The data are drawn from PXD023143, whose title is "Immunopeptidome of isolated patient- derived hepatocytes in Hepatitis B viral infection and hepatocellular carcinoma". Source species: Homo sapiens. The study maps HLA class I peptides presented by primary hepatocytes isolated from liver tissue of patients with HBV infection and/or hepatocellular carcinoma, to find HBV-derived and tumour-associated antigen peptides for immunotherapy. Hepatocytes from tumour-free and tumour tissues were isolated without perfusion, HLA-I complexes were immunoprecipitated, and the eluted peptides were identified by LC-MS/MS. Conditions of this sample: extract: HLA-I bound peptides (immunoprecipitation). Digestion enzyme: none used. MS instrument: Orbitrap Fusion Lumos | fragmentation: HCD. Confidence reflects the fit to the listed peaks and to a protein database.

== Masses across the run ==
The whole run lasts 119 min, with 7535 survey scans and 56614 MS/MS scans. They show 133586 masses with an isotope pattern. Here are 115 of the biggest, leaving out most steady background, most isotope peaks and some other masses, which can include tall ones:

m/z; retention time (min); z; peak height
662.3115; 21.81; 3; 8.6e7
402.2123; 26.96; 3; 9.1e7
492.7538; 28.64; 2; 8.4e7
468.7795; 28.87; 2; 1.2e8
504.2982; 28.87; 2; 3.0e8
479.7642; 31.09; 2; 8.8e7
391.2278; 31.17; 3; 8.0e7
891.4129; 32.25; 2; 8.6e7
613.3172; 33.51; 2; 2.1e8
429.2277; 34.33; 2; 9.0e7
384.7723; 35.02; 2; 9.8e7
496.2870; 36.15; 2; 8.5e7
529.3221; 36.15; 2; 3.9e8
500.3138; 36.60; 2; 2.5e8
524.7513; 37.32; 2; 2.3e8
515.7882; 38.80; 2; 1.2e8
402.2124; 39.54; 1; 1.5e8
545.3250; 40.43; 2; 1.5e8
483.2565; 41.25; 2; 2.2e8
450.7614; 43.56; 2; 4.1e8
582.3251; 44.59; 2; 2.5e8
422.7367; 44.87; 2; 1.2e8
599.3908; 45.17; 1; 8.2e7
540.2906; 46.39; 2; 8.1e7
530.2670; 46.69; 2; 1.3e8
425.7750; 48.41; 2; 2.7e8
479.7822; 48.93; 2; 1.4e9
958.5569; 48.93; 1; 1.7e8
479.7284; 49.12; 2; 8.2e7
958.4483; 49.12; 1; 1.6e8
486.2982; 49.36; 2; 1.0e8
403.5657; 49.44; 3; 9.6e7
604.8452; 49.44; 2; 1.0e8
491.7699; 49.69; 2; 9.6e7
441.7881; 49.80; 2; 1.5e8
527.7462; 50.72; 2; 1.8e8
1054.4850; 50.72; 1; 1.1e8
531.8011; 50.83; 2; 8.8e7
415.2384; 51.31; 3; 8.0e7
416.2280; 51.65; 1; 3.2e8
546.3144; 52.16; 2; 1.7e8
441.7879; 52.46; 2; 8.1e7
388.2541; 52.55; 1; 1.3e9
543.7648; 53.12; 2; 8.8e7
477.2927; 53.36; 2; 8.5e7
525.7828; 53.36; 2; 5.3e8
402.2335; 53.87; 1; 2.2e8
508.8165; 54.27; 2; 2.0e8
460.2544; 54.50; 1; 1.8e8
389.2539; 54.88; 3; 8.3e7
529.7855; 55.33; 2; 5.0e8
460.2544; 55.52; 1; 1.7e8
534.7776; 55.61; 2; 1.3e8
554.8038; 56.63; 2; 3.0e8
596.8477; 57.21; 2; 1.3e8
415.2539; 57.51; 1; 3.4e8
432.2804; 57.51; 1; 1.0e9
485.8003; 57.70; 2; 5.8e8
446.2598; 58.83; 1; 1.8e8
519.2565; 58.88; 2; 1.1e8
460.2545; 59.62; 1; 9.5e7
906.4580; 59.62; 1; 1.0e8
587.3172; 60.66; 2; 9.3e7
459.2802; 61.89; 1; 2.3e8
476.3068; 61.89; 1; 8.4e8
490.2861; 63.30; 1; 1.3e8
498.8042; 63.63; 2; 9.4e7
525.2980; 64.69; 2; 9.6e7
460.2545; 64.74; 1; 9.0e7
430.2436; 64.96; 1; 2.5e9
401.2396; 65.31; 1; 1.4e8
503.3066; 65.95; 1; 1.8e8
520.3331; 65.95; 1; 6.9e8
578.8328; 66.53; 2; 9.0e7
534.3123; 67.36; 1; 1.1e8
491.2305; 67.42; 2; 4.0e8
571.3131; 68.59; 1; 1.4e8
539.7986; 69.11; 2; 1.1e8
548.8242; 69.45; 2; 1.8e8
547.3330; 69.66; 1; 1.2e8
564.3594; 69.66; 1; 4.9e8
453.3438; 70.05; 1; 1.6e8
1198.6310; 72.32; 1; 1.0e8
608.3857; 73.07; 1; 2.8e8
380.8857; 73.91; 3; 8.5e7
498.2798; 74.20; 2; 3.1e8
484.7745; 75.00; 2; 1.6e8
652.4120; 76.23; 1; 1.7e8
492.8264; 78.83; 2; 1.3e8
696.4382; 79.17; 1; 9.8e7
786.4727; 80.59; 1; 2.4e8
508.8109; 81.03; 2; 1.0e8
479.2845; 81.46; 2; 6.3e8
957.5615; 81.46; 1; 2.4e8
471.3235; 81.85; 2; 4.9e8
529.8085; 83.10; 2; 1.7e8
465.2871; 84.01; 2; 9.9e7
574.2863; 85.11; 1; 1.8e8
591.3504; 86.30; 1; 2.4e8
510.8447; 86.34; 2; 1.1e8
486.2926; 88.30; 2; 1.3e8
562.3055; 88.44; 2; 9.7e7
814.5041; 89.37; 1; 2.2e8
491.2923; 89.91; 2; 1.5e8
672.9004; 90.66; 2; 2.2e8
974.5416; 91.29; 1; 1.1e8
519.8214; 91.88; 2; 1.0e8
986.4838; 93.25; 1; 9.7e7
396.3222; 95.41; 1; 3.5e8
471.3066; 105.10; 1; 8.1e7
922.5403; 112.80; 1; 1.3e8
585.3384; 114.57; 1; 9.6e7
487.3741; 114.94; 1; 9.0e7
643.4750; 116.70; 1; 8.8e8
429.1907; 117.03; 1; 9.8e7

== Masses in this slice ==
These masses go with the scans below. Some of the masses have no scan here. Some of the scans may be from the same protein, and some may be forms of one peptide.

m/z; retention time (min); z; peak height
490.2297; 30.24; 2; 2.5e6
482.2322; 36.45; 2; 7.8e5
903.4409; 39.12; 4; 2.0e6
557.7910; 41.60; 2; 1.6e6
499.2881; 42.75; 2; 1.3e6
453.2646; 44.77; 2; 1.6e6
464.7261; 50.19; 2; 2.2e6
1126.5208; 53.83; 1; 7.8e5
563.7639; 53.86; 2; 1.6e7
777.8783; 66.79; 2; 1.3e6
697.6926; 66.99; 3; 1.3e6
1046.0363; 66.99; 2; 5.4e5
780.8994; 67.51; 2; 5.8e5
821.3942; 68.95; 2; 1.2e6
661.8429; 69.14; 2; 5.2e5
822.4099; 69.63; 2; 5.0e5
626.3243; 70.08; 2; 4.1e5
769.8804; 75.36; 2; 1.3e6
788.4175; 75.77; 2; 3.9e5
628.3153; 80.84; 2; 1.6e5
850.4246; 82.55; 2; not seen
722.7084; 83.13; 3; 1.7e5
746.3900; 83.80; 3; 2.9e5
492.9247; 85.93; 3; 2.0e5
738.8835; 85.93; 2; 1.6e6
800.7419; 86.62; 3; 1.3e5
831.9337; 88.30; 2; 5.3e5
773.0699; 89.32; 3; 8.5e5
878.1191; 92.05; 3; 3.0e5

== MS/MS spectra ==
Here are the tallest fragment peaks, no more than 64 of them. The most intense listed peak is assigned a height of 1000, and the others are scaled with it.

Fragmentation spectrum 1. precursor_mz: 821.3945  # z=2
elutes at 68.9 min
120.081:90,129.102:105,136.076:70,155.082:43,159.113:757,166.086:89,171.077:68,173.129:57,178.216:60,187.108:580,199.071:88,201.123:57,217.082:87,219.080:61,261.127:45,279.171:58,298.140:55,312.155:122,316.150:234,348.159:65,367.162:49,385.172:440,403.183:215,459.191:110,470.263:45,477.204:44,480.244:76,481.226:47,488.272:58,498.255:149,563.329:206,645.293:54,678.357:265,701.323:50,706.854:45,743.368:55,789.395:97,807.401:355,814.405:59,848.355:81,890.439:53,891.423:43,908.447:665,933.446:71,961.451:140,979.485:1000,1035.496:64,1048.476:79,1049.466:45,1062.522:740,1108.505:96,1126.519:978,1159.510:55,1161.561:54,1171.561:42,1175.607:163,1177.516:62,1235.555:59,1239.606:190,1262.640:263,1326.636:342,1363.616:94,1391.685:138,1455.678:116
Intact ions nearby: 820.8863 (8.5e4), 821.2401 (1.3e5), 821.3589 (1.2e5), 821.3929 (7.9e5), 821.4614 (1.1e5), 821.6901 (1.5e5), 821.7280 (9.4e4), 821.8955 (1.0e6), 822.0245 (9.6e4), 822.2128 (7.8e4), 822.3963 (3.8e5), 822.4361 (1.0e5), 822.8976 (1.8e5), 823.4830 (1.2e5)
Candidate sequences:
* SVESIM[Oxidation]ATEDRQLF	99%
Source protein: Carbamoyl-phosphate synthase [ammonia], mitochondrial (CPS1, P31327)
Marked peaks: 166.09 = y1, 279.17 = y2, 563.33 = y4, 678.36 = y5, 807.40 = y6, 908.45 = y7, 979.49 = y8, 1126.52 = y9, 1239.61 = y10, 1326.64 = y11, 1455.68 = y12, 187.11 = b2, 316.15 = b3, 403.18 = b4, 1235.56 = b11, 1363.62 = b12, 789.40 = y6-H2O, 890.44 = y7-H2O, 891.42 = y7-NH3, 1062.52 = y9-CH4SO, 1108.51 = y9-H2O, 1175.61 = y10-CH4SO, 1262.64 = y11-CH4SO, 1391.69 = y12-CH4SO, 298.14 = b3-H2O, 385.17 = b4-H2O, 498.26 = b5-H2O, 645.29 = b6-H2O, 1171.56 = b11-CH4SO, 159.11 = a2, 173.13 = int. SI-CO, 199.07 = int. ES-H2O, 201.12 = int. SI, 217.08 = int. ES, 219.08 = int. M[Oxidation]A, 261.13 = int. IM[Oxidation], 348.16 = int. SIM[Oxidation], 477.20 = int. ESIM[Oxidation], 120.08 = Imm-F

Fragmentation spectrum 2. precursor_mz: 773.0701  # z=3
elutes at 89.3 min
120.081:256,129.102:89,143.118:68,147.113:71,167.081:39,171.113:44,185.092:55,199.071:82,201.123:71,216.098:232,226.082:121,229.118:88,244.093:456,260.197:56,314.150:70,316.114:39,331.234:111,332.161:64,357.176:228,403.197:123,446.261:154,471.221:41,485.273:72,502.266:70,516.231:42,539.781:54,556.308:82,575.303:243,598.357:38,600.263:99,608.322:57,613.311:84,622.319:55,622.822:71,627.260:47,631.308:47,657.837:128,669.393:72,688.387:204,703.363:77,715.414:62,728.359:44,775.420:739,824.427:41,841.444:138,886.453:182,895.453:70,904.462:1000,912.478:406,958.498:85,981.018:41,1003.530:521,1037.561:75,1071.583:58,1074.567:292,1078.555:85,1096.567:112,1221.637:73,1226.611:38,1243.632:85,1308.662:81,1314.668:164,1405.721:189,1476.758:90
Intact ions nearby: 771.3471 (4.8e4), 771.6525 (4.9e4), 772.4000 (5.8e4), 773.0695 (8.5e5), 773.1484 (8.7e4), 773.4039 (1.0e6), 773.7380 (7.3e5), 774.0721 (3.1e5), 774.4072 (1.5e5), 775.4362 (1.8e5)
Candidate sequences:
* NEINEKIAPSFAVESIEDALK	99%
Source protein: Carbamoyl-phosphate synthase [ammonia], mitochondrial (CPS1, P31327)
Marked peaks: 147.11 = y1, 260.20 = y2, 331.23 = y3, 446.26 = y4, 575.30 = y5, 688.39 = y6, 775.42 = y7, 904.46 = y8, 1003.53 = y9, 502.27 = y9++, 1074.57 = y10, 1221.64 = y11, 1308.66 = y12, 1405.72 = y13, 703.36 = y13++, 1476.76 = y14, 981.02 = y18++, 1037.56 = y19++, 244.09 = b2, 357.18 = b3, 471.22 = b4, 600.26 = b5, 728.36 = b6, 841.44 = b7, 912.48 = b8, 1096.57 = b10, 1243.63 = b11, 622.32 = b11++, 1314.67 = b12, 657.84 = b12++, 129.10 = y1-H2O, 886.45 = y8-H2O, 226.08 = b2-H2O, 895.45 = b8-NH3, 1078.56 = b10-H2O, 539.78 = b10-H2O++, 1226.61 = b11-NH3, 613.31 = b11-H2O++, 216.10 = a2, 143.12 = int. AV-CO, 167.08 = int. PS-H2O, 171.11 = int. AV, 185.09 = int. PS, 201.12 = int. SI, 229.12 = int. VE, 314.15 = int. PSF-H2O, 316.11 = int. EDA, 332.16 = int. PSF, 403.20 = int. APSF, 485.27 = int. INEK, 631.31 = int. PSFAVE, 120.08 = Imm-F, 622.82 = b11++ M+1

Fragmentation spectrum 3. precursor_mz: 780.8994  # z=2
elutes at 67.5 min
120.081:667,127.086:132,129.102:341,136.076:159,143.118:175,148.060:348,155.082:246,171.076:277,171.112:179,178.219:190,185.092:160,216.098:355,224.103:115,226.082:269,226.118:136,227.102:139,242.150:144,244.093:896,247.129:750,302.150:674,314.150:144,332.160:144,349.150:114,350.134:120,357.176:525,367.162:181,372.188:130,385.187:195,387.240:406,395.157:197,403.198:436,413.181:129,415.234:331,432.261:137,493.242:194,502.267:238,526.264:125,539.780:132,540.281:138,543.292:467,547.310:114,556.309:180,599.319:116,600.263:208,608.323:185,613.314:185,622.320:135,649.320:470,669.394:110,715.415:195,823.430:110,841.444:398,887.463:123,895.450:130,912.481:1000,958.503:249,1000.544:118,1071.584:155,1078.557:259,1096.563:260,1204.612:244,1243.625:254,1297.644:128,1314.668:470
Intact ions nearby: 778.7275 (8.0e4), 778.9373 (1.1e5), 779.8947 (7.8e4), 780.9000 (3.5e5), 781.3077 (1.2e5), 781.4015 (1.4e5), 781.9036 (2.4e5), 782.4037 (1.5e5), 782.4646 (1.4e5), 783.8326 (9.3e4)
Compared with scan 2, the neutral mass is about 756.40 Da lighter. The peaks in common include scan 2's b3, b5, b7, b8, b10, b11, b11++ and b12. Moved by the same mass: that scan's y8 to 148.06 (y1 here), y9 to 247.13 (y2 here), y13 to 649.32 (y6 here).
Candidate sequences:
* NEINEKIAPSFAVE	99%
Source protein: Carbamoyl-phosphate synthase [ammonia], mitochondrial (CPS1, P31327)
Marked peaks: 148.06 = y1, 247.13 = y2, 649.32 = y6, 1204.61 = y11, 244.09 = b2, 357.18 = b3, 600.26 = b5, 841.44 = b7, 912.48 = b8, 1096.56 = b10, 1243.63 = b11, 622.32 = b11++, 1314.67 = b12, 226.08 = b2-H2O, 823.43 = b7-H2O, 895.45 = b8-NH3, 1078.56 = b10-H2O, 539.78 = b10-H2O++, 613.31 = b11-H2O++, 1297.64 = b12-NH3, 216.10 = a2, 143.12 = int. AV-CO, 171.11 = int. AV, 185.09 = int. PS, 314.15 = int. PSF-H2O, 332.16 = int. PSF, 372.19 = int. NEK, 403.20 = int. APSF, 502.27 = int. PSFAV, 120.08 = Imm-F, 540.28 = b10-H2O++ M+1

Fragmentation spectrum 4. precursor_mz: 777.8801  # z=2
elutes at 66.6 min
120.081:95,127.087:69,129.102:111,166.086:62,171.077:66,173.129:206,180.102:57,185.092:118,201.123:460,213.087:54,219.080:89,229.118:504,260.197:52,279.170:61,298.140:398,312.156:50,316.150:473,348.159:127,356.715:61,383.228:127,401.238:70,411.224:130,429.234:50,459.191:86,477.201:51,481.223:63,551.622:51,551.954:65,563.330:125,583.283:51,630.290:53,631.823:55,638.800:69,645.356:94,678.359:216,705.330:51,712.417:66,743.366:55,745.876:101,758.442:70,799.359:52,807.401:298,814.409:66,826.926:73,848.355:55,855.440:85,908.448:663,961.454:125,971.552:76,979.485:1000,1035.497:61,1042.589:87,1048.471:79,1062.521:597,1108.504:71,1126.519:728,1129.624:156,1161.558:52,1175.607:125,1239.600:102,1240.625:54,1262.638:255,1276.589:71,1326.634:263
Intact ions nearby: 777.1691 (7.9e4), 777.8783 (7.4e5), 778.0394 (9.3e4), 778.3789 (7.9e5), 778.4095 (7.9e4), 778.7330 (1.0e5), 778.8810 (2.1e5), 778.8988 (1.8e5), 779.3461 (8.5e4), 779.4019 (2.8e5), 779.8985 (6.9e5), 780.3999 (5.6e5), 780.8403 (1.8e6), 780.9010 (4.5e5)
Against scan 1, this peptide measures about 87.03 Da lighter. Recurring here: scan 1's y4, y5, y6, y7, y8, y9, y10 and y11. Moved by the same mass: scan 1's b3 to 229.12 (b2 here), b4 to 316.15 (b3 here), b12 to 1276.59 (b11 here).
Candidate sequences:
* VESIM[Oxidation]ATEDRQLF	99%
Source protein: Carbamoyl-phosphate synthase [ammonia], mitochondrial (CPS1, P31327)
Marked peaks: 166.09 = y1, 279.17 = y2, 563.33 = y4, 678.36 = y5, 807.40 = y6, 908.45 = y7, 979.49 = y8, 1126.52 = y9, 1239.60 = y10, 1326.63 = y11, 229.12 = b2, 316.15 = b3, 429.23 = b4, 1276.59 = b11, 638.80 = b11++, 1062.52 = y9-CH4SO, 1108.50 = y9-H2O, 1175.61 = y10-CH4SO, 1262.64 = y11-CH4SO, 298.14 = b3-H2O, 411.22 = b4-H2O, 201.12 = a2, 401.24 = a4, 745.88 = p-CH4SO++, 219.08 = int. M[Oxidation]A, 348.16 = int. SIM[Oxidation], 477.20 = int. ESIM[Oxidation], 120.08 = Imm-F

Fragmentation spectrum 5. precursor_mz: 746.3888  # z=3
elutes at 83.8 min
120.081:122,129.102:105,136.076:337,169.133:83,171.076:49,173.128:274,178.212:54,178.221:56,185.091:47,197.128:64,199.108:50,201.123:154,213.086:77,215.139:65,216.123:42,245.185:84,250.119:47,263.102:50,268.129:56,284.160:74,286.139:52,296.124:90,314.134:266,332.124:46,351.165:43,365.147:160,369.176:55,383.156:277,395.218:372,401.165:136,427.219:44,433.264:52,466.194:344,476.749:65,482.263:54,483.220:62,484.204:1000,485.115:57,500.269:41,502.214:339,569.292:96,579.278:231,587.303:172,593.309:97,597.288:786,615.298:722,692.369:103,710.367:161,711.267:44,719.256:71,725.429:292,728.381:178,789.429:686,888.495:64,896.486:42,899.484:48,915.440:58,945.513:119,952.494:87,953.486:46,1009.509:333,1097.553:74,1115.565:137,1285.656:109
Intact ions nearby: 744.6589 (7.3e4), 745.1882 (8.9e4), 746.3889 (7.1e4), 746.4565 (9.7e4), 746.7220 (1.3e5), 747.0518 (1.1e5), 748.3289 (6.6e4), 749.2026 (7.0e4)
Candidate sequences:
* SIEDALKAADTIGYPVM[Oxidation]IRSA	90%
Source protein: Carbamoyl-phosphate synthase [ammonia], mitochondrial (CPS1, P31327)
Marked peaks: 593.31 = y5, 692.37 = y6, 789.43 = y7, 395.22 = y7++, 952.49 = y8, 476.75 = y8++, 1009.51 = y9, 201.12 = b2, 899.48 = b9, 1115.57 = b11, 1285.66 = b13, 725.43 = y7-CH4SO, 888.50 = y8-CH4SO, 945.51 = y9-CH4SO, 1097.55 = b11-H2O, 173.13 = a2, 136.08 = Imm-Y

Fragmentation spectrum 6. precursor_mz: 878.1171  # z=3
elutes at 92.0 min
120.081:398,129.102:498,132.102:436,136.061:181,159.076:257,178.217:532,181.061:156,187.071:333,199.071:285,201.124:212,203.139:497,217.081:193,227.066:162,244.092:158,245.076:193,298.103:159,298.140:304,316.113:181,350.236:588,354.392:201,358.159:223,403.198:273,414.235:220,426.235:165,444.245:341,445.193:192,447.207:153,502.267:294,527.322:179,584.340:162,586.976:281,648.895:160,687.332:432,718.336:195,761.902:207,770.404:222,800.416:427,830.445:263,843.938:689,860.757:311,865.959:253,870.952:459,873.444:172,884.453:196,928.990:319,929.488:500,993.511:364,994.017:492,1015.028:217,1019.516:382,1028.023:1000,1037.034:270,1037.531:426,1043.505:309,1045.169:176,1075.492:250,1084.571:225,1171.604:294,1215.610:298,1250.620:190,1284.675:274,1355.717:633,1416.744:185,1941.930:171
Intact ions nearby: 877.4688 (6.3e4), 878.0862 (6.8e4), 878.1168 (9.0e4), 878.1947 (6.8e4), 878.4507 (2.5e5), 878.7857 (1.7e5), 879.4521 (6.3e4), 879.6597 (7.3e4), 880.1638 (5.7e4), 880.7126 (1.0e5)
Candidate sequences:
* SDKLNEINEKIAPSFAVESIEDAL	99%
Source protein: Carbamoyl-phosphate synthase [ammonia], mitochondrial (CPS1, P31327)
Marked peaks: 132.10 = y1, 203.14 = y2, 447.21 = y4, 444.25 = b4, 687.33 = b6, 800.42 = b7, 1043.51 = b9, 1171.60 = b10, 1284.68 = b11, 1355.72 = b12, 770.40 = b14++, 843.94 = b15++, 928.99 = b17++, 993.51 = b18++, 1037.03 = b19++, 1215.61 = b22++, 426.24 = b4-H2O, 870.95 = b16-NH3++, 1028.02 = b19-H2O++, 1084.57 = b20-H2O++, 159.08 = int. DA-CO, 187.07 = int. DA, 199.07 = int. ES-H2O, 201.12 = int. SI, 217.08 = int. ES, 227.07 = int. ED-H2O, 244.09 = int. NE, 245.08 = int. ED, 298.10 = int. EDA-H2O, 316.11 = int. EDA, 358.16 = int. IED, 403.20 = int. APSF, 445.19 = int. SIED, 502.27 = int. PSFAV, 120.08 = Imm-F, 929.49 = b17++ M+1, 994.02 = b18++ M+1, 1037.53 = b19++ M+1

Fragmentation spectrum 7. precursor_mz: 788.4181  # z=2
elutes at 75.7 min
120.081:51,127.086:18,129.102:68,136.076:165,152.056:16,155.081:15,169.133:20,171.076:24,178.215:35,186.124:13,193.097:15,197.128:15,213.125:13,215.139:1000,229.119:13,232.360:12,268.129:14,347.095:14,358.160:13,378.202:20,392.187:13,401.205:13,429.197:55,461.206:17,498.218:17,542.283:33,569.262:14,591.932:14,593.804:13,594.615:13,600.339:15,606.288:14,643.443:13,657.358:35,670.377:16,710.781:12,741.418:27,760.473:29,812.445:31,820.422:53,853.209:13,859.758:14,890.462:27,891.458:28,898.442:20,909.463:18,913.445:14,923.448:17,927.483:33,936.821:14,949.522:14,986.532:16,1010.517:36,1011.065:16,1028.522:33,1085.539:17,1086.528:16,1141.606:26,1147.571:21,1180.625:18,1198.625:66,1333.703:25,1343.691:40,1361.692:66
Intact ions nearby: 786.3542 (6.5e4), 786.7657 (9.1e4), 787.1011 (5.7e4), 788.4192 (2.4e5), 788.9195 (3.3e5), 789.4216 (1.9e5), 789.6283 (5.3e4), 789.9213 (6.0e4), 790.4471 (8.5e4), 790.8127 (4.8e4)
Candidate sequences:
* IEDALKAADTIGYPV	99%
Source protein: Carbamoyl-phosphate synthase [ammonia], mitochondrial (CPS1, P31327)
Marked peaks: 215.14 = y2, 378.20 = y3, 1333.70 = y13, 358.16 = b3, 429.20 = b4, 542.28 = b5, 670.38 = b6, 741.42 = b7, 812.45 = b8, 927.48 = b9, 1028.52 = b10, 1141.61 = b11, 1198.63 = b12, 1361.69 = b13, 197.13 = y2-H2O, 909.46 = b9-H2O, 1010.52 = b10-H2O, 1180.63 = b12-H2O, 1343.69 = b13-H2O, 401.21 = a4, 136.08 = Imm-Y

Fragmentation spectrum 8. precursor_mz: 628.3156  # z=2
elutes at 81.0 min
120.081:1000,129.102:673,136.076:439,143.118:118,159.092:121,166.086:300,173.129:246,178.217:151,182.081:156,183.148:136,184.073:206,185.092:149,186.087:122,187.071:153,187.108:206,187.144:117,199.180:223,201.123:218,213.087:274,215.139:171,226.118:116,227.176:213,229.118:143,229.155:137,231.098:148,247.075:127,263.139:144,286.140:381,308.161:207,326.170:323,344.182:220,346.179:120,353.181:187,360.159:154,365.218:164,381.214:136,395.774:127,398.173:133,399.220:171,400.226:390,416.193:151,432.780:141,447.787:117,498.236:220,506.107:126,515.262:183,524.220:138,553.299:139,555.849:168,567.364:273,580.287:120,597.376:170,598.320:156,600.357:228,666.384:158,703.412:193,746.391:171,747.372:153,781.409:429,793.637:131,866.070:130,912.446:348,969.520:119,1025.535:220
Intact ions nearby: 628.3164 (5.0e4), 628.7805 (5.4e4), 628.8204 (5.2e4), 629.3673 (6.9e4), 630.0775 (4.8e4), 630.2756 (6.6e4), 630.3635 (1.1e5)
Candidate sequences:
* ETLMDLSTKAF	99%
Source protein: Carbamoyl-phosphate synthase [ammonia], mitochondrial (CPS1, P31327)
Marked peaks: 166.09 = y1, 365.22 = y3, 553.30 = y5, 666.38 = y6, 781.41 = y7, 912.45 = y8, 1025.54 = y9, 231.10 = b2, 344.18 = b3, 213.09 = b2-H2O, 326.17 = b3-H2O, 346.18 = int. TLM, 360.16 = int. LMD, 120.08 = Imm-F

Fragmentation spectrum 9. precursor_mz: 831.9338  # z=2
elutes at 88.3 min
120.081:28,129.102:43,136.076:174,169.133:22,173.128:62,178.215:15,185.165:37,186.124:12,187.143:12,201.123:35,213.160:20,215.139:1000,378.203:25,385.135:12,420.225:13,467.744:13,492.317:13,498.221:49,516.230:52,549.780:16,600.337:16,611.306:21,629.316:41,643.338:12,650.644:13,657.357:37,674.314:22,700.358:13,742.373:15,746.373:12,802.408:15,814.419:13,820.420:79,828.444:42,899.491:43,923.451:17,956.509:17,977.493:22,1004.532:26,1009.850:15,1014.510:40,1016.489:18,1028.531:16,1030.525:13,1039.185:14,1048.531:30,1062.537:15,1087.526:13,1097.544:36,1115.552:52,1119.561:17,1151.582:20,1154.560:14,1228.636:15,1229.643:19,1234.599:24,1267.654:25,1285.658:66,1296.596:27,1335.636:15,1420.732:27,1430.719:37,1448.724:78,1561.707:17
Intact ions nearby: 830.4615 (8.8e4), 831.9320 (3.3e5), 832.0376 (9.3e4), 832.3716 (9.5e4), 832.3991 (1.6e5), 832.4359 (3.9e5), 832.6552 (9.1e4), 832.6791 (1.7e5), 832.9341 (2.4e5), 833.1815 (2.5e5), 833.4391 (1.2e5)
Relative to scan 7, this peptide measures about 87.03 Da heavier. Recurring here: scan 7's y2 and y3. Shifted by that mass: scan 7's b4 to 516.23 (b5 here), b5 to 629.32 (b6 here), b7 to 828.44 (b8 here), b8 to 899.49 (b9 here), b9 to 1014.51 (b10 here).
Candidate sequences:
* SIEDALKAADTIGYPV	99%
Source protein: Carbamoyl-phosphate synthase [ammonia], mitochondrial (CPS1, P31327)
Marked peaks: 215.14 = y2, 378.20 = y3, 201.12 = b2, 516.23 = b5, 629.32 = b6, 828.44 = b8, 899.49 = b9, 1014.51 = b10, 1115.55 = b11, 1228.64 = b12, 1285.66 = b13, 643.34 = b13++, 1448.72 = b14, 746.37 = y7-H2O, 498.22 = b5-H2O, 611.31 = b6-H2O, 1097.54 = b11-H2O, 1267.65 = b13-H2O, 1430.72 = b14-H2O, 173.13 = a2, 1420.73 = a14, 136.08 = Imm-Y, 1229.64 = b12 M+1

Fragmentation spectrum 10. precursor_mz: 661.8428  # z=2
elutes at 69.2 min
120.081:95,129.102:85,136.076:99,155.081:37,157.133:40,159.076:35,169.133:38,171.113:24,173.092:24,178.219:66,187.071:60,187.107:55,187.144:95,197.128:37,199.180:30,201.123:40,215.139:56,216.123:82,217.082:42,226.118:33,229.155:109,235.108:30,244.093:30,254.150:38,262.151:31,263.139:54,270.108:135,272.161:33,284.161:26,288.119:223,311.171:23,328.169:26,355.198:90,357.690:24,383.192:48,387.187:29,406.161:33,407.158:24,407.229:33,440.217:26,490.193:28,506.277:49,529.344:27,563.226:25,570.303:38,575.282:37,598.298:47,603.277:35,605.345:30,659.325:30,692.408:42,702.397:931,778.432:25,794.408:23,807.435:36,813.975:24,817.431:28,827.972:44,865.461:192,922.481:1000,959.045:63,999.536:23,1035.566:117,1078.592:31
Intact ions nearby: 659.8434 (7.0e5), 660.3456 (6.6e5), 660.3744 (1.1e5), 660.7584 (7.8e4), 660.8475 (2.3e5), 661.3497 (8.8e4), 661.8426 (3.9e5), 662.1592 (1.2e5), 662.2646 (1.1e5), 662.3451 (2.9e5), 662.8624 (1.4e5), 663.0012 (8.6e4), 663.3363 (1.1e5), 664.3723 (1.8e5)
Candidate sequences:
* ADTIGYPVMIRS	99%
Source protein: Carbamoyl-phosphate synthase [ammonia], mitochondrial (CPS1, P31327)
Marked peaks: 262.15 = y2, 506.28 = y4, 605.35 = y5, 702.40 = y6, 865.46 = y7, 922.48 = y8, 1035.57 = y9, 187.07 = b2, 288.12 = b3, 270.11 = b3-H2O, 383.19 = b4-H2O, 440.22 = b5-H2O, 603.28 = b6-H2O, 159.08 = a2, 169.13 = int. PV-CO, 171.11 = int. IG, 187.14 = int. TI-CO, 197.13 = int. PV, 215.14 = int. TI, 217.08 = int. DT, 254.15 = int. TIG-H2O, 272.16 = int. TIG, 328.17 = int. PVM, 387.19 = int. DTIG, 136.08 = Imm-Y

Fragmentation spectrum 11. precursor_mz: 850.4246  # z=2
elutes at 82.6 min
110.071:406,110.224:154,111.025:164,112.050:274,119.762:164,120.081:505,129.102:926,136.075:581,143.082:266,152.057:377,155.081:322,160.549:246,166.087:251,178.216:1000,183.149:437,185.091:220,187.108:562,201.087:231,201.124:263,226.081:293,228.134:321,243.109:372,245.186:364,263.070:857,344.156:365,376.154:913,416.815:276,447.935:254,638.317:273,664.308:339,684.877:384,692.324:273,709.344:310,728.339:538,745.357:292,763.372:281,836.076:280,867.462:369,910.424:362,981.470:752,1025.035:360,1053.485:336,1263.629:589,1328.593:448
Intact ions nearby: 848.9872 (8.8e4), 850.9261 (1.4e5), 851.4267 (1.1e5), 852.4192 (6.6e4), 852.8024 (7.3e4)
Candidate sequences:
* M[Oxidation]DLSTKAFAMTNQIL	99%
Source protein: Carbamoyl-phosphate synthase [ammonia], mitochondrial (CPS1, P31327)
Marked peaks: 245.19 = y2, 263.07 = b2, 376.15 = b3, 692.32 = b6, 763.37 = b7, 910.42 = b8, 981.47 = b9, 664.31 = b12++, 728.34 = b13++, 745.36 = b7-H2O, 344.16 = int. TNQ, 120.08 = Imm-F

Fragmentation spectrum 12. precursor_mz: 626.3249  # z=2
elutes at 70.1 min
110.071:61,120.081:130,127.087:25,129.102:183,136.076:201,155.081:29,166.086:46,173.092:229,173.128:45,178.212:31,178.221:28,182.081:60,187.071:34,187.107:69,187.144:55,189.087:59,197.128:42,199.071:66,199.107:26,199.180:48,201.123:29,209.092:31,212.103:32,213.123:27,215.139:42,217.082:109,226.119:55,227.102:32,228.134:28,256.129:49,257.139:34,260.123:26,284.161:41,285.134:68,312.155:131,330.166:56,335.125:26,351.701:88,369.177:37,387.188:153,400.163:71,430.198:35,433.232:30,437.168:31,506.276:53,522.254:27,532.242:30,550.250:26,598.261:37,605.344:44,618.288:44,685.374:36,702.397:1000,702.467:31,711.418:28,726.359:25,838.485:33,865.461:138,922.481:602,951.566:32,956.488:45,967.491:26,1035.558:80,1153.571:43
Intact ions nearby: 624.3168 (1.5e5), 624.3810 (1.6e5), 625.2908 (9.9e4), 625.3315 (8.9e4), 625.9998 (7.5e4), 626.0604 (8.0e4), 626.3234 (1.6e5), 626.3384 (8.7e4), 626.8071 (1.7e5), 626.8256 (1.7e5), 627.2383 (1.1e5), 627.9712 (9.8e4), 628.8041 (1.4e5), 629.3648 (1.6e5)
Relative to scan 10, this peptide measures about 71.04 Da lighter. The peaks in common include that scan's y4, y5, y6, y7, y8 and y9. Shifted by that mass: that scan's b3 to 217.08 (b2 here).
Candidate sequences:
* DTIGYPVMIRS	99%
Source protein: Carbamoyl-phosphate synthase [ammonia], mitochondrial (CPS1, P31327)
Marked peaks: 506.28 = y4, 605.34 = y5, 702.40 = y6, 351.70 = y6++, 865.46 = y7, 433.23 = y7++, 922.48 = y8, 1035.56 = y9, 217.08 = b2, 330.17 = b3, 387.19 = b4, 550.25 = b5, 685.37 = y6-NH3, 199.07 = b2-H2O, 312.16 = b3-H2O, 369.18 = b4-H2O, 532.24 = b5-H2O, 189.09 = a2, 522.25 = a5, 187.14 = int. TI-CO, 197.13 = int. PV, 215.14 = int. TI, 136.08 = Imm-Y

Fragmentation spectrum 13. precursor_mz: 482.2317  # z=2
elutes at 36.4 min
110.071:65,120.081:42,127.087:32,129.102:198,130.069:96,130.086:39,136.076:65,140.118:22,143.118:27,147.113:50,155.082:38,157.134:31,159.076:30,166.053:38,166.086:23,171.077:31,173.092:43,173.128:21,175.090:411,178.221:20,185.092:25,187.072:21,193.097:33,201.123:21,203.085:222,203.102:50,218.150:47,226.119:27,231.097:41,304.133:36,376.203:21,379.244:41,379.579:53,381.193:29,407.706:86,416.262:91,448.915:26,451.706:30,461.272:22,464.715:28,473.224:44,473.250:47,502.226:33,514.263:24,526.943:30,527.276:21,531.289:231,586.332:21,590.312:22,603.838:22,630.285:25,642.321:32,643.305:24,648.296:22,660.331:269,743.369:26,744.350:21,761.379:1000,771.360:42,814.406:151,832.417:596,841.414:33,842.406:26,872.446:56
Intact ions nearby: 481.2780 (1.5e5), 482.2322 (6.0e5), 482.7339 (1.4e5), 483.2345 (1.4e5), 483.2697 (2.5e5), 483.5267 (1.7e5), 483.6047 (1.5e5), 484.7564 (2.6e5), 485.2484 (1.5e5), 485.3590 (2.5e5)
Candidate sequences:
* MATEDRQL	99%
Source protein: Carbamoyl-phosphate synthase [ammonia], mitochondrial (CPS1, P31327)
Marked peaks: 416.26 = y3, 531.29 = y4, 660.33 = y5, 761.38 = y6, 381.19 = y6++, 832.42 = y7, 203.09 = b2, 304.13 = b3, 514.26 = y4-NH3, 642.32 = y5-H2O, 643.31 = y5-NH3, 743.37 = y6-H2O, 744.35 = y6-NH3, 814.41 = y7-H2O, 407.71 = y7-H2O++, 175.09 = a2, 473.22 = p-H2O++, 155.08 = int. AT-H2O, 173.09 = int. AT, 203.10 = int. TE-CO, 231.10 = int. TE, 502.23 = int. TEDR

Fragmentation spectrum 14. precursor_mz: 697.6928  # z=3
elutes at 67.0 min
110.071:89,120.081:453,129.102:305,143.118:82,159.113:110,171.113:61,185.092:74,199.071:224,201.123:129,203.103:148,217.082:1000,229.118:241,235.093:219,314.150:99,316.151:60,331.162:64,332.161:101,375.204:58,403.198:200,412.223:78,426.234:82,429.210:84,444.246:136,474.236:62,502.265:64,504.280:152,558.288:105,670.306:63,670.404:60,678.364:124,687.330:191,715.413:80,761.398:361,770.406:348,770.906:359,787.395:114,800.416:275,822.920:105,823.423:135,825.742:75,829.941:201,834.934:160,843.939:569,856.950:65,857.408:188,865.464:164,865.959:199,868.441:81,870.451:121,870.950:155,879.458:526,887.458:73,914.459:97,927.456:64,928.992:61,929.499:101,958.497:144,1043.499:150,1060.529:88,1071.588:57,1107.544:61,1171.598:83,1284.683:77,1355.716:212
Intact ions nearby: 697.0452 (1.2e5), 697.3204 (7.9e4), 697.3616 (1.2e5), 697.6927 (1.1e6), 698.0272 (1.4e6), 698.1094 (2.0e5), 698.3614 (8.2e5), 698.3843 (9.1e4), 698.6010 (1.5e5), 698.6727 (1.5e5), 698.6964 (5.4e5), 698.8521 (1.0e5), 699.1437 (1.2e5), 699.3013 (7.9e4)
Relative to scan 6, this peptide measures about 541.27 Da lighter. Recurring here: scan 6's b7, b9, b10, b11, b12, b14++, b15++ and b17++.
Candidate sequences:
* SDKLNEINEKIAPSFAVES	99%
Source protein: Carbamoyl-phosphate synthase [ammonia], mitochondrial (CPS1, P31327)
Marked peaks: 235.09 = y2, 331.16 = b3, 444.25 = b4, 558.29 = b5, 687.33 = b6, 800.42 = b7, 914.46 = b8, 1043.50 = b9, 1171.60 = b10, 1284.68 = b11, 1355.72 = b12, 678.36 = b12++, 770.41 = b14++, 843.94 = b15++, 879.46 = b16++, 928.99 = b17++, 217.08 = y2-H2O, 316.15 = y3-H2O, 426.23 = b4-H2O, 670.31 = b6-NH3, 761.40 = b14-H2O++, 834.93 = b15-H2O++, 870.45 = b16-H2O++, 870.95 = b16-NH3++, 143.12 = int. AV-CO, 171.11 = int. AV, 185.09 = int. PS, 201.12 = int. VE-CO, 229.12 = int. VE, 314.15 = int. PSF-H2O, 332.16 = int. PSF, 403.20 = int. APSF, 502.27 = int. PSFAV, 120.08 = Imm-F, 770.91 = b14++ M+1, 929.50 = b17++ M+1

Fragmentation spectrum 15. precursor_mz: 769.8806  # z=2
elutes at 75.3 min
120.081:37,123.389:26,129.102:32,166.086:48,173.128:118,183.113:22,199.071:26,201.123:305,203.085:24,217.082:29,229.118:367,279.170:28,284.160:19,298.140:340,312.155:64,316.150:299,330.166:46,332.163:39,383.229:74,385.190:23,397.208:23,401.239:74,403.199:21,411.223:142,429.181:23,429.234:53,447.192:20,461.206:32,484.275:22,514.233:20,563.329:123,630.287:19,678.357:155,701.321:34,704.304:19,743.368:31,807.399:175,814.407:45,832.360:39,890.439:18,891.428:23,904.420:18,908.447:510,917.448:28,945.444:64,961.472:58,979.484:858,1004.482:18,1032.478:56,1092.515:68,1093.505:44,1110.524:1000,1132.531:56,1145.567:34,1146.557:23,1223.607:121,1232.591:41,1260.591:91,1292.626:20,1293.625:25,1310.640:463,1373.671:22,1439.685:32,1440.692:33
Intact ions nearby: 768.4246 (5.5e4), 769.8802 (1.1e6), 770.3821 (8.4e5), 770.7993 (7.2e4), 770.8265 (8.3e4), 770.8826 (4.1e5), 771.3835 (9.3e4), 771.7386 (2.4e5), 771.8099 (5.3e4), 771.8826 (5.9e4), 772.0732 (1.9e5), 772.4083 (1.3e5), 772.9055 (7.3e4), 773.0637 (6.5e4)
Against scan 4, this peptide measures about 16.00 Da lighter. Shared peaks include that scan's b4, y1, y2, y4, y5, y6, y7 and y8. Moved by the same mass: that scan's b11 to 1260.59, y9 to 1110.52, y10 to 1223.61, y11 to 1310.64.
Candidate sequences:
* VESIMATEDRQLF	99%
Source protein: Carbamoyl-phosphate synthase [ammonia], mitochondrial (CPS1, P31327)
Marked peaks: 166.09 = y1, 279.17 = y2, 563.33 = y4, 678.36 = y5, 807.40 = y6, 908.45 = y7, 979.48 = y8, 1110.52 = y9, 1223.61 = y10, 1310.64 = y11, 1439.69 = y12, 229.12 = b2, 316.15 = b3, 429.23 = b4, 1132.53 = b10, 1260.59 = b11, 1373.67 = b12, 890.44 = y7-H2O, 891.43 = y7-NH3, 961.47 = y8-H2O, 1092.52 = y9-H2O, 1093.51 = y9-NH3, 1292.63 = y11-H2O, 1293.63 = y11-NH3, 298.14 = b3-H2O, 411.22 = b4-H2O, 201.12 = a2, 401.24 = a4, 1232.59 = a11, 199.07 = int. ES-H2O, 203.09 = int. MA, 217.08 = int. ES, 312.16 = int. ESI-H2O, 330.17 = int. ESI, 332.16 = int. SIM, 403.20 = int. SIMA, 461.21 = int. ESIM, 120.08 = Imm-F, 1440.69 = y12 M+1

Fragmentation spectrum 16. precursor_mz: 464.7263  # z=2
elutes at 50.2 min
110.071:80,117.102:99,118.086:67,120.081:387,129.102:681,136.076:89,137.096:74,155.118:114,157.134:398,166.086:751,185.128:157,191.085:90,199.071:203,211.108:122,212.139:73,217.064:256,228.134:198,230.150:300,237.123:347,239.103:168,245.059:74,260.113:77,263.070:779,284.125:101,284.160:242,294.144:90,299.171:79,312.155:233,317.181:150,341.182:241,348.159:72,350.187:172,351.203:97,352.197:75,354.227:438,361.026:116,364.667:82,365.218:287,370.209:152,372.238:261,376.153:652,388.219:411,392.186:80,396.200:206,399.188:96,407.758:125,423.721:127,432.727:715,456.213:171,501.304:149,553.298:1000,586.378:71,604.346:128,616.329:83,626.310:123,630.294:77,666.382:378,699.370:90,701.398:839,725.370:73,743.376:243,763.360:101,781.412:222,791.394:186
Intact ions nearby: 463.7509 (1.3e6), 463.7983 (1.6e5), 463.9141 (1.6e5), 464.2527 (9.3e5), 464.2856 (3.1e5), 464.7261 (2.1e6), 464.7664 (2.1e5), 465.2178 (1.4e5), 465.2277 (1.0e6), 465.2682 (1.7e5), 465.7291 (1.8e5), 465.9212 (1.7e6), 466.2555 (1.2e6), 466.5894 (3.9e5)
Compared with scan 11, this peptide measures about 771.40 Da lighter. Shared peaks include scan 11's b2, b3 and b7.
Candidate sequences:
* M[Oxidation]DLSTKAF	99%
Source protein: Carbamoyl-phosphate synthase [ammonia], mitochondrial (CPS1, P31327)
Marked peaks: 166.09 = y1, 237.12 = y2, 365.22 = y3, 553.30 = y5, 666.38 = y6, 781.41 = y7, 263.07 = b2, 376.15 = b3, 763.36 = b7, 199.07 = b2-CH4SO, 245.06 = b2-H2O, 312.16 = b3-CH4SO, 399.19 = b4-CH4SO, 699.37 = b7-CH4SO, 348.16 = a3, 432.73 = p-CH4SO++, 456.21 = p-NH3++, 299.17 = int. STK-H2O, 317.18 = int. STK, 388.22 = int. STKA, 120.08 = Imm-F

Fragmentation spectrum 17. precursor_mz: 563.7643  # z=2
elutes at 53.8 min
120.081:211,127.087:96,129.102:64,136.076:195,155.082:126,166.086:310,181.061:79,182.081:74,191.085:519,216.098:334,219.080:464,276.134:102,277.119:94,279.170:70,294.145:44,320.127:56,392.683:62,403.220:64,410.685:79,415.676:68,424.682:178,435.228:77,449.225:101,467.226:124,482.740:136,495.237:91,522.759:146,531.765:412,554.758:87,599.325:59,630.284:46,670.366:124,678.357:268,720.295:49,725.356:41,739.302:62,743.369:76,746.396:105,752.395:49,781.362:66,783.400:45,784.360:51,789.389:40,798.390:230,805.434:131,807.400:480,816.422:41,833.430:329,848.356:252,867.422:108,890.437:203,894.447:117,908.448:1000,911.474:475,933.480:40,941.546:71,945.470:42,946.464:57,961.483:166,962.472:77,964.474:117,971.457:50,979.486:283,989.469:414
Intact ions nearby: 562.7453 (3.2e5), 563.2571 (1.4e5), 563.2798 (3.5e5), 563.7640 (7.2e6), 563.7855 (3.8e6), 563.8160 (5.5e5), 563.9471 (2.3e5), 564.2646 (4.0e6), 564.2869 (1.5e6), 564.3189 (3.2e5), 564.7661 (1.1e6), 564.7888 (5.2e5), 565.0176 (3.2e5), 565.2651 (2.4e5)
Compared with scan 4, the neutral mass is about 428.23 Da lighter. The peaks in common include scan 4's y1, y2, y5, y6, y7 and y8. Moved by the same mass, divided by the ion's charge: scan 4's b11 to 848.36 (b7 here), b11++ to 424.68 (b7++ here).
Candidate sequences:
* M[Oxidation]ATEDRQLF	99%
Source protein: Carbamoyl-phosphate synthase [ammonia], mitochondrial (CPS1, P31327)
Marked peaks: 166.09 = y1, 279.17 = y2, 678.36 = y5, 807.40 = y6, 908.45 = y7, 979.49 = y8, 219.08 = b2, 320.13 = b3, 720.30 = b6, 848.36 = b7, 424.68 = b7++, 789.39 = y6-H2O, 890.44 = y7-H2O, 155.08 = b2-CH4SO, 784.36 = b7-CH4SO, 415.68 = b7-H2O++, 191.09 = a2, 531.77 = p-CH4SO++, 554.76 = p-H2O++, 120.08 = Imm-F

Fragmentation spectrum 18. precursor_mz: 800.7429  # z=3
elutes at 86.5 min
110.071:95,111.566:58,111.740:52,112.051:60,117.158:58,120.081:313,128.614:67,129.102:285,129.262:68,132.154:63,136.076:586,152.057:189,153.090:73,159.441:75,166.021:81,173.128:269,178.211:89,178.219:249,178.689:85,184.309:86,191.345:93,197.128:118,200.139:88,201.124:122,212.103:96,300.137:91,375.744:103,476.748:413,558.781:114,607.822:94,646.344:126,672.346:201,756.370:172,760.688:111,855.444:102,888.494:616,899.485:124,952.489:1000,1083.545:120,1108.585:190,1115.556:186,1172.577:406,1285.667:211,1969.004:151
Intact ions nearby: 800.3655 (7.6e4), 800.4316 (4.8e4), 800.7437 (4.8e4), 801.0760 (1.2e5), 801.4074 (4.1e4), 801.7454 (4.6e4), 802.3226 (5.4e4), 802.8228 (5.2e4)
Against scan 5, this peptide measures about 163.06 Da heavier. Recurring here: that scan's b2, b9, b11 and b13. Shifted by that mass, divided by the ion's charge: that scan's y5 to 756.37 (y6 here), y6 to 855.44 (y7 here), y7 to 952.49 (y8 here), y7++ to 476.75 (y8++ here), y9 to 1172.58 (y10 here).
Candidate sequences:
* SIEDALKAADTIGYPVM[Oxidation]IRSAY	90%
Source protein: Carbamoyl-phosphate synthase [ammonia], mitochondrial (CPS1, P31327)
Marked peaks: 756.37 = y6, 855.44 = y7, 952.49 = y8, 476.75 = y8++, 1172.58 = y10, 201.12 = b2, 899.49 = b9, 1115.56 = b11, 1285.67 = b13, 888.49 = y8-CH4SO, 1108.59 = y10-CH4SO, 173.13 = a2, 197.13 = int. PV, 200.14 = int. KA, 136.08 = Imm-Y

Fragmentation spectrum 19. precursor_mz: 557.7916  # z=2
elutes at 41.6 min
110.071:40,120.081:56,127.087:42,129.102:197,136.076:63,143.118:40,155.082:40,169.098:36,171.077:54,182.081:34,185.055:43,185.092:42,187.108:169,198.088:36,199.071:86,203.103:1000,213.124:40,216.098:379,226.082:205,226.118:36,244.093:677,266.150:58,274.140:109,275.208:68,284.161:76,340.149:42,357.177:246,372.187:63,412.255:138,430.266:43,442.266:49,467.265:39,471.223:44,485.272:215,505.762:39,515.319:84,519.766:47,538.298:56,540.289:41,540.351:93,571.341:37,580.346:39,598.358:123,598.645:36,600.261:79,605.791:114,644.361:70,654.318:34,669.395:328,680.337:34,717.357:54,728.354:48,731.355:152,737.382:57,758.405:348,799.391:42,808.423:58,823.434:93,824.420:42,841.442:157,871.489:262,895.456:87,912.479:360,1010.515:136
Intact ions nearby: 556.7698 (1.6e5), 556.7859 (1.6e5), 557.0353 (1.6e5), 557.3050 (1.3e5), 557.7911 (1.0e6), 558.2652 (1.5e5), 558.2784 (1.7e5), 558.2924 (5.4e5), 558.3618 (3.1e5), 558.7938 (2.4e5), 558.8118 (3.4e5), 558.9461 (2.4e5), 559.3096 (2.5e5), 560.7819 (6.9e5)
Against scan 3, this peptide measures about 446.22 Da lighter. Recurring here: scan 3's b2, b3, b5, b7 and b8. Shifted by that mass: scan 3's y6 to 203.10 (y2 here), y11 to 758.41 (y7 here).
Candidate sequences:
* NEINEKIAPS	99%
Source protein: Carbamoyl-phosphate synthase [ammonia], mitochondrial (CPS1, P31327)
Marked peaks: 203.10 = y2, 274.14 = y3, 515.32 = y5, 644.36 = y6, 758.41 = y7, 871.49 = y8, 244.09 = b2, 357.18 = b3, 471.22 = b4, 600.26 = b5, 728.35 = b6, 841.44 = b7, 912.48 = b8, 185.09 = y2-H2O, 226.08 = b2-H2O, 340.15 = b3-NH3, 823.43 = b7-H2O, 824.42 = b7-NH3, 895.46 = b8-NH3, 216.10 = a2, 169.10 = int. AP, 372.19 = int. NEK, 442.27 = int. EKIA, 485.27 = int. INEK

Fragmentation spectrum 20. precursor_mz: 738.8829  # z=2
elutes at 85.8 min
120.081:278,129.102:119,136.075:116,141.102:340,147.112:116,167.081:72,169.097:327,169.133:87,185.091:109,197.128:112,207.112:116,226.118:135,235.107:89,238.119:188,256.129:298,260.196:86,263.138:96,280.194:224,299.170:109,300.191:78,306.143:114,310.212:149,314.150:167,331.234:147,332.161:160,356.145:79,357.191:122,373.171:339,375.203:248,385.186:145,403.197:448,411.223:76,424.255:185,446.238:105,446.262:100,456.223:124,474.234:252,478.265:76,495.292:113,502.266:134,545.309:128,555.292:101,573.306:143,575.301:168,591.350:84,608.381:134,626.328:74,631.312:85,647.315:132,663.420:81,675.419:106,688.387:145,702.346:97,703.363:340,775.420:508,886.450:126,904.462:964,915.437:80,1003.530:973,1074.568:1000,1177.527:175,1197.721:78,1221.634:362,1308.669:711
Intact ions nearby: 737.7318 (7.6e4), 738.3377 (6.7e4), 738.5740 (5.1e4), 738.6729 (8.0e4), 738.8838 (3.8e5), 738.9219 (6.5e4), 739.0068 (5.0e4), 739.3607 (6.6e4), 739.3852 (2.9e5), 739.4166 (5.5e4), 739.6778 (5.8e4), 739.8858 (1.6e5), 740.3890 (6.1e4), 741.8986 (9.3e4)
Relative to scan 2, the neutral mass is about 840.44 Da lighter. Recurring here: scan 2's y7, y8, y9, y9++, y10, y11, y12 and y13++. Moved by the same mass: scan 2's b10 to 256.13 (b3 here), b11 to 403.20 (b4 here), b12 to 474.23 (b5 here).
Candidate sequences:
* APSFAVESIEDALK	99%
Source protein: Carbamoyl-phosphate synthase [ammonia], mitochondrial (CPS1, P31327)
Marked peaks: 147.11 = y1, 260.20 = y2, 331.23 = y3, 446.26 = y4, 575.30 = y5, 688.39 = y6, 775.42 = y7, 904.46 = y8, 1003.53 = y9, 502.27 = y9++, 1074.57 = y10, 1221.63 = y11, 1308.67 = y12, 703.36 = y13++, 169.10 = b2, 256.13 = b3, 403.20 = b4, 474.23 = b5, 573.31 = b6, 702.35 = b7, 129.10 = y1-H2O, 886.45 = y8-H2O, 238.12 = b3-H2O, 385.19 = b4-H2O, 456.22 = b5-H2O, 555.29 = b6-H2O, 141.10 = a2, 375.20 = a4, 446.24 = a5, 545.31 = a6, 167.08 = int. PS-H2O, 185.09 = int. PS, 207.11 = int. SF-CO, 235.11 = int. SF, 306.14 = int. SFA, 314.15 = int. PSF-H2O, 332.16 = int. PSF, 631.31 = int. PSFAVE, 120.08 = Imm-F

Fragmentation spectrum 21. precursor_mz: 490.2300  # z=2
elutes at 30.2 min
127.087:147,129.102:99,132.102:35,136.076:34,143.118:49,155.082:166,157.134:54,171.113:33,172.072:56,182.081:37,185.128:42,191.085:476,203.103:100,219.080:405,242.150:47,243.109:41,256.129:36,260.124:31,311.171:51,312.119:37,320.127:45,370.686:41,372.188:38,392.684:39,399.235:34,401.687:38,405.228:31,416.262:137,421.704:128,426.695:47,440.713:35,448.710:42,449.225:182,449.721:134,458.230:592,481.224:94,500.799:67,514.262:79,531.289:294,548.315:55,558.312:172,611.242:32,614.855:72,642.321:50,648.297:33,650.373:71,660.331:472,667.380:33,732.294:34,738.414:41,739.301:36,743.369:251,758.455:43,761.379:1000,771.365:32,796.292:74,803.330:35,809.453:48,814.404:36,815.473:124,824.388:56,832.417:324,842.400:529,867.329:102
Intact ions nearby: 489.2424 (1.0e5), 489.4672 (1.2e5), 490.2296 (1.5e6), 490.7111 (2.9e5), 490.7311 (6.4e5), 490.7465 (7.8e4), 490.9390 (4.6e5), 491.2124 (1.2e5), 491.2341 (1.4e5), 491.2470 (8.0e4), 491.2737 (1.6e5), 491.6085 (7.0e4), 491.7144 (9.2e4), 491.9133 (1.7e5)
Relative to scan 13, the neutral mass is about 16.00 Da heavier. Shared peaks include scan 13's y3, y4, y5, y6 and y7. Moved by the same mass: scan 13's b2 to 219.08, b3 to 320.13.
Candidate sequences:
* M[Oxidation]ATEDRQL	99%
Source protein: Carbamoyl-phosphate synthase [ammonia], mitochondrial (CPS1, P31327)
Marked peaks: 132.10 = y1, 416.26 = y3, 531.29 = y4, 660.33 = y5, 761.38 = y6, 832.42 = y7, 219.08 = b2, 320.13 = b3, 242.15 = y2-H2O, 399.24 = y3-NH3, 514.26 = y4-NH3, 642.32 = y5-H2O, 743.37 = y6-H2O, 372.19 = y6-H2O++, 814.40 = y7-H2O, 155.08 = b2-CH4SO, 256.13 = b3-CH4SO, 191.09 = a2, 458.23 = p-CH4SO++, 481.22 = p-H2O++

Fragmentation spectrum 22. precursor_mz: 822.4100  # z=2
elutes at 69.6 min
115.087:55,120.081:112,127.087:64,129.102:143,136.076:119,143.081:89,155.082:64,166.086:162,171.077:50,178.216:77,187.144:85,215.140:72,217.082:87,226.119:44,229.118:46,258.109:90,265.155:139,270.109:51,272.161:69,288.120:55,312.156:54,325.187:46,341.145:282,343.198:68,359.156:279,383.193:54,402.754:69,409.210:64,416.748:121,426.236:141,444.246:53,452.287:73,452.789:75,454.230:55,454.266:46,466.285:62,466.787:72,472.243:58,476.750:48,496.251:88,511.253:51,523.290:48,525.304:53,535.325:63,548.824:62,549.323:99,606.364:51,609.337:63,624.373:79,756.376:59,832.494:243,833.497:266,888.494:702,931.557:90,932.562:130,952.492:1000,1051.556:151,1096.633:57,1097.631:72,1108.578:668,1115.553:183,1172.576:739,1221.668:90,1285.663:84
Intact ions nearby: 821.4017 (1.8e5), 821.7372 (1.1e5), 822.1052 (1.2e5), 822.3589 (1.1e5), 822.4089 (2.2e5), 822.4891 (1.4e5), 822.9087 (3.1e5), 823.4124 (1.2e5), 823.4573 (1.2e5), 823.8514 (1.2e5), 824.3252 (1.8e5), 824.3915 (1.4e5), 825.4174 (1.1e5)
Compared with scan 18, the neutral mass is about 756.40 Da lighter. Shared peaks include scan 18's y6, y8, y8++ and y10. Moved by the same mass: that scan's b9 to 143.08 (b2 here), b11 to 359.16 (b4 here).
Candidate sequences:
* AADTIGYPVM[Oxidation]IRSAY	99%
Source protein: Carbamoyl-phosphate synthase [ammonia], mitochondrial (CPS1, P31327)
Marked peaks: 496.25 = y4, 609.34 = y5, 756.38 = y6, 952.49 = y8, 476.75 = y8++, 1115.55 = y9, 1172.58 = y10, 1285.66 = y11, 143.08 = b2, 258.11 = b3, 359.16 = b4, 472.24 = b5, 888.49 = y8-CH4SO, 1051.56 = y9-CH4SO, 1108.58 = y10-CH4SO, 1221.67 = y11-CH4SO, 341.15 = b4-H2O, 454.23 = b5-H2O, 511.25 = b6-H2O, 115.09 = a2, 444.25 = a5, 270.11 = int. ADT-H2O, 272.16 = int. TIG, 288.12 = int. ADT, 136.08 = Imm-Y

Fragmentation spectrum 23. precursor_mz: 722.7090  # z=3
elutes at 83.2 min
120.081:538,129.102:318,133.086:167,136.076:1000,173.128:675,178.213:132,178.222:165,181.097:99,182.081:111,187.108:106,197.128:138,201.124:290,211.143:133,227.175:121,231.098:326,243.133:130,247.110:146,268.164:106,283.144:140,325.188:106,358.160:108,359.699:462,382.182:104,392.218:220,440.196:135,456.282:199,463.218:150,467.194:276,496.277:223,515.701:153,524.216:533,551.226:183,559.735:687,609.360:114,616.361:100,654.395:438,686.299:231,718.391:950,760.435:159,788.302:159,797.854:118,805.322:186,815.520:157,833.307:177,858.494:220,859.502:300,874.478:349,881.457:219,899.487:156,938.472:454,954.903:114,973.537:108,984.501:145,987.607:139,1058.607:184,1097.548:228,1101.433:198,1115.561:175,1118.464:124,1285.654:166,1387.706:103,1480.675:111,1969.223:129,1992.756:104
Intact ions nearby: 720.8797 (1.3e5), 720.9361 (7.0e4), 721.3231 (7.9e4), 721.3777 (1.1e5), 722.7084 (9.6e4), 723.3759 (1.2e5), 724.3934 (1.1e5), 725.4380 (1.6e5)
Against scan 5, this peptide measures about 71.04 Da lighter. Recurring here: that scan's b2, b9, b11 and b13. Shifted by that mass, divided by the ion's charge: that scan's y7 to 718.39 (y6 here), y7++ to 359.70 (y6++ here), y8 to 881.46 (y7 here), y9 to 938.47 (y8 here).
Candidate sequences:
* SIEDALKAADTIGYPVM[Oxidation]IRS	90%
Source protein: Carbamoyl-phosphate synthase [ammonia], mitochondrial (CPS1, P31327)
Marked peaks: 718.39 = y6, 359.70 = y6++, 881.46 = y7, 938.47 = y8, 201.12 = b2, 899.49 = b9, 1115.56 = b11, 1285.65 = b13, 654.40 = y6-CH4SO, 874.48 = y8-CH4SO, 1097.55 = b11-H2O, 173.13 = a2, 358.16 = int. IED, 136.08 = Imm-Y

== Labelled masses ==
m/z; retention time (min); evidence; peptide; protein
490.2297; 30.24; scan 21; M[Oxidation]ATEDRQL; CPS1
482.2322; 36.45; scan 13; MATEDRQL; CPS1
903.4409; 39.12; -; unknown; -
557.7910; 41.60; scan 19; NEINEKIAPS; CPS1
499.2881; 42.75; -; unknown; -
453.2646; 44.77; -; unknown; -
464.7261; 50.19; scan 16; M[Oxidation]DLSTKAF; CPS1
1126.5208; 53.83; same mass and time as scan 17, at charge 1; M[Oxidation]ATEDRQLF; CPS1
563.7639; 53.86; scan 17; M[Oxidation]ATEDRQLF; CPS1
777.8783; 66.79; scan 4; VESIM[Oxidation]ATEDRQLF; CPS1
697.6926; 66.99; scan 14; SDKLNEINEKIAPSFAVES; CPS1
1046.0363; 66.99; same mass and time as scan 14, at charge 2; SDKLNEINEKIAPSFAVES; CPS1
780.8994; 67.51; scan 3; NEINEKIAPSFAVE; CPS1
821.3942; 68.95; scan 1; SVESIM[Oxidation]ATEDRQLF; CPS1
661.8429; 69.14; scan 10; ADTIGYPVMIRS; CPS1
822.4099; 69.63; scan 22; AADTIGYPVM[Oxidation]IRSAY; CPS1
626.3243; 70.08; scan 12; DTIGYPVMIRS; CPS1
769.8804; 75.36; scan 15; VESIMATEDRQLF; CPS1
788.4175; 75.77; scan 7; IEDALKAADTIGYPV; CPS1
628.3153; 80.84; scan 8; ETLMDLSTKAF; CPS1
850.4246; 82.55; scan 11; M[Oxidation]DLSTKAFAMTNQIL; CPS1
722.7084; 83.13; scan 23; SIEDALKAADTIGYPVM[Oxidation]IRS; CPS1
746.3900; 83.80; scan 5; SIEDALKAADTIGYPVM[Oxidation]IRSA; CPS1
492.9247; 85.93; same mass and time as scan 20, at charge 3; APSFAVESIEDALK; CPS1
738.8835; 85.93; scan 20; APSFAVESIEDALK; CPS1
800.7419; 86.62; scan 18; SIEDALKAADTIGYPVM[Oxidation]IRSAY; CPS1
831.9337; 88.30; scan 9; SIEDALKAADTIGYPV; CPS1
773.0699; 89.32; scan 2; NEINEKIAPSFAVESIEDALK; CPS1
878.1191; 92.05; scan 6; SDKLNEINEKIAPSFAVESIEDAL; CPS1

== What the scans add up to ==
- Scans 1, 2, 3, 4, 5, 6, 7, 8, 9, 10, 11, 12, 13, 14, 15, 16, 17, 18, 19, 20, 21, 22 and 23: 21 peptides of Carbamoyl-phosphate synthase [ammonia], mitochondrial (CPS1, P31327). These scans cover residues 537-590 and 604-621 of its 1500 residues.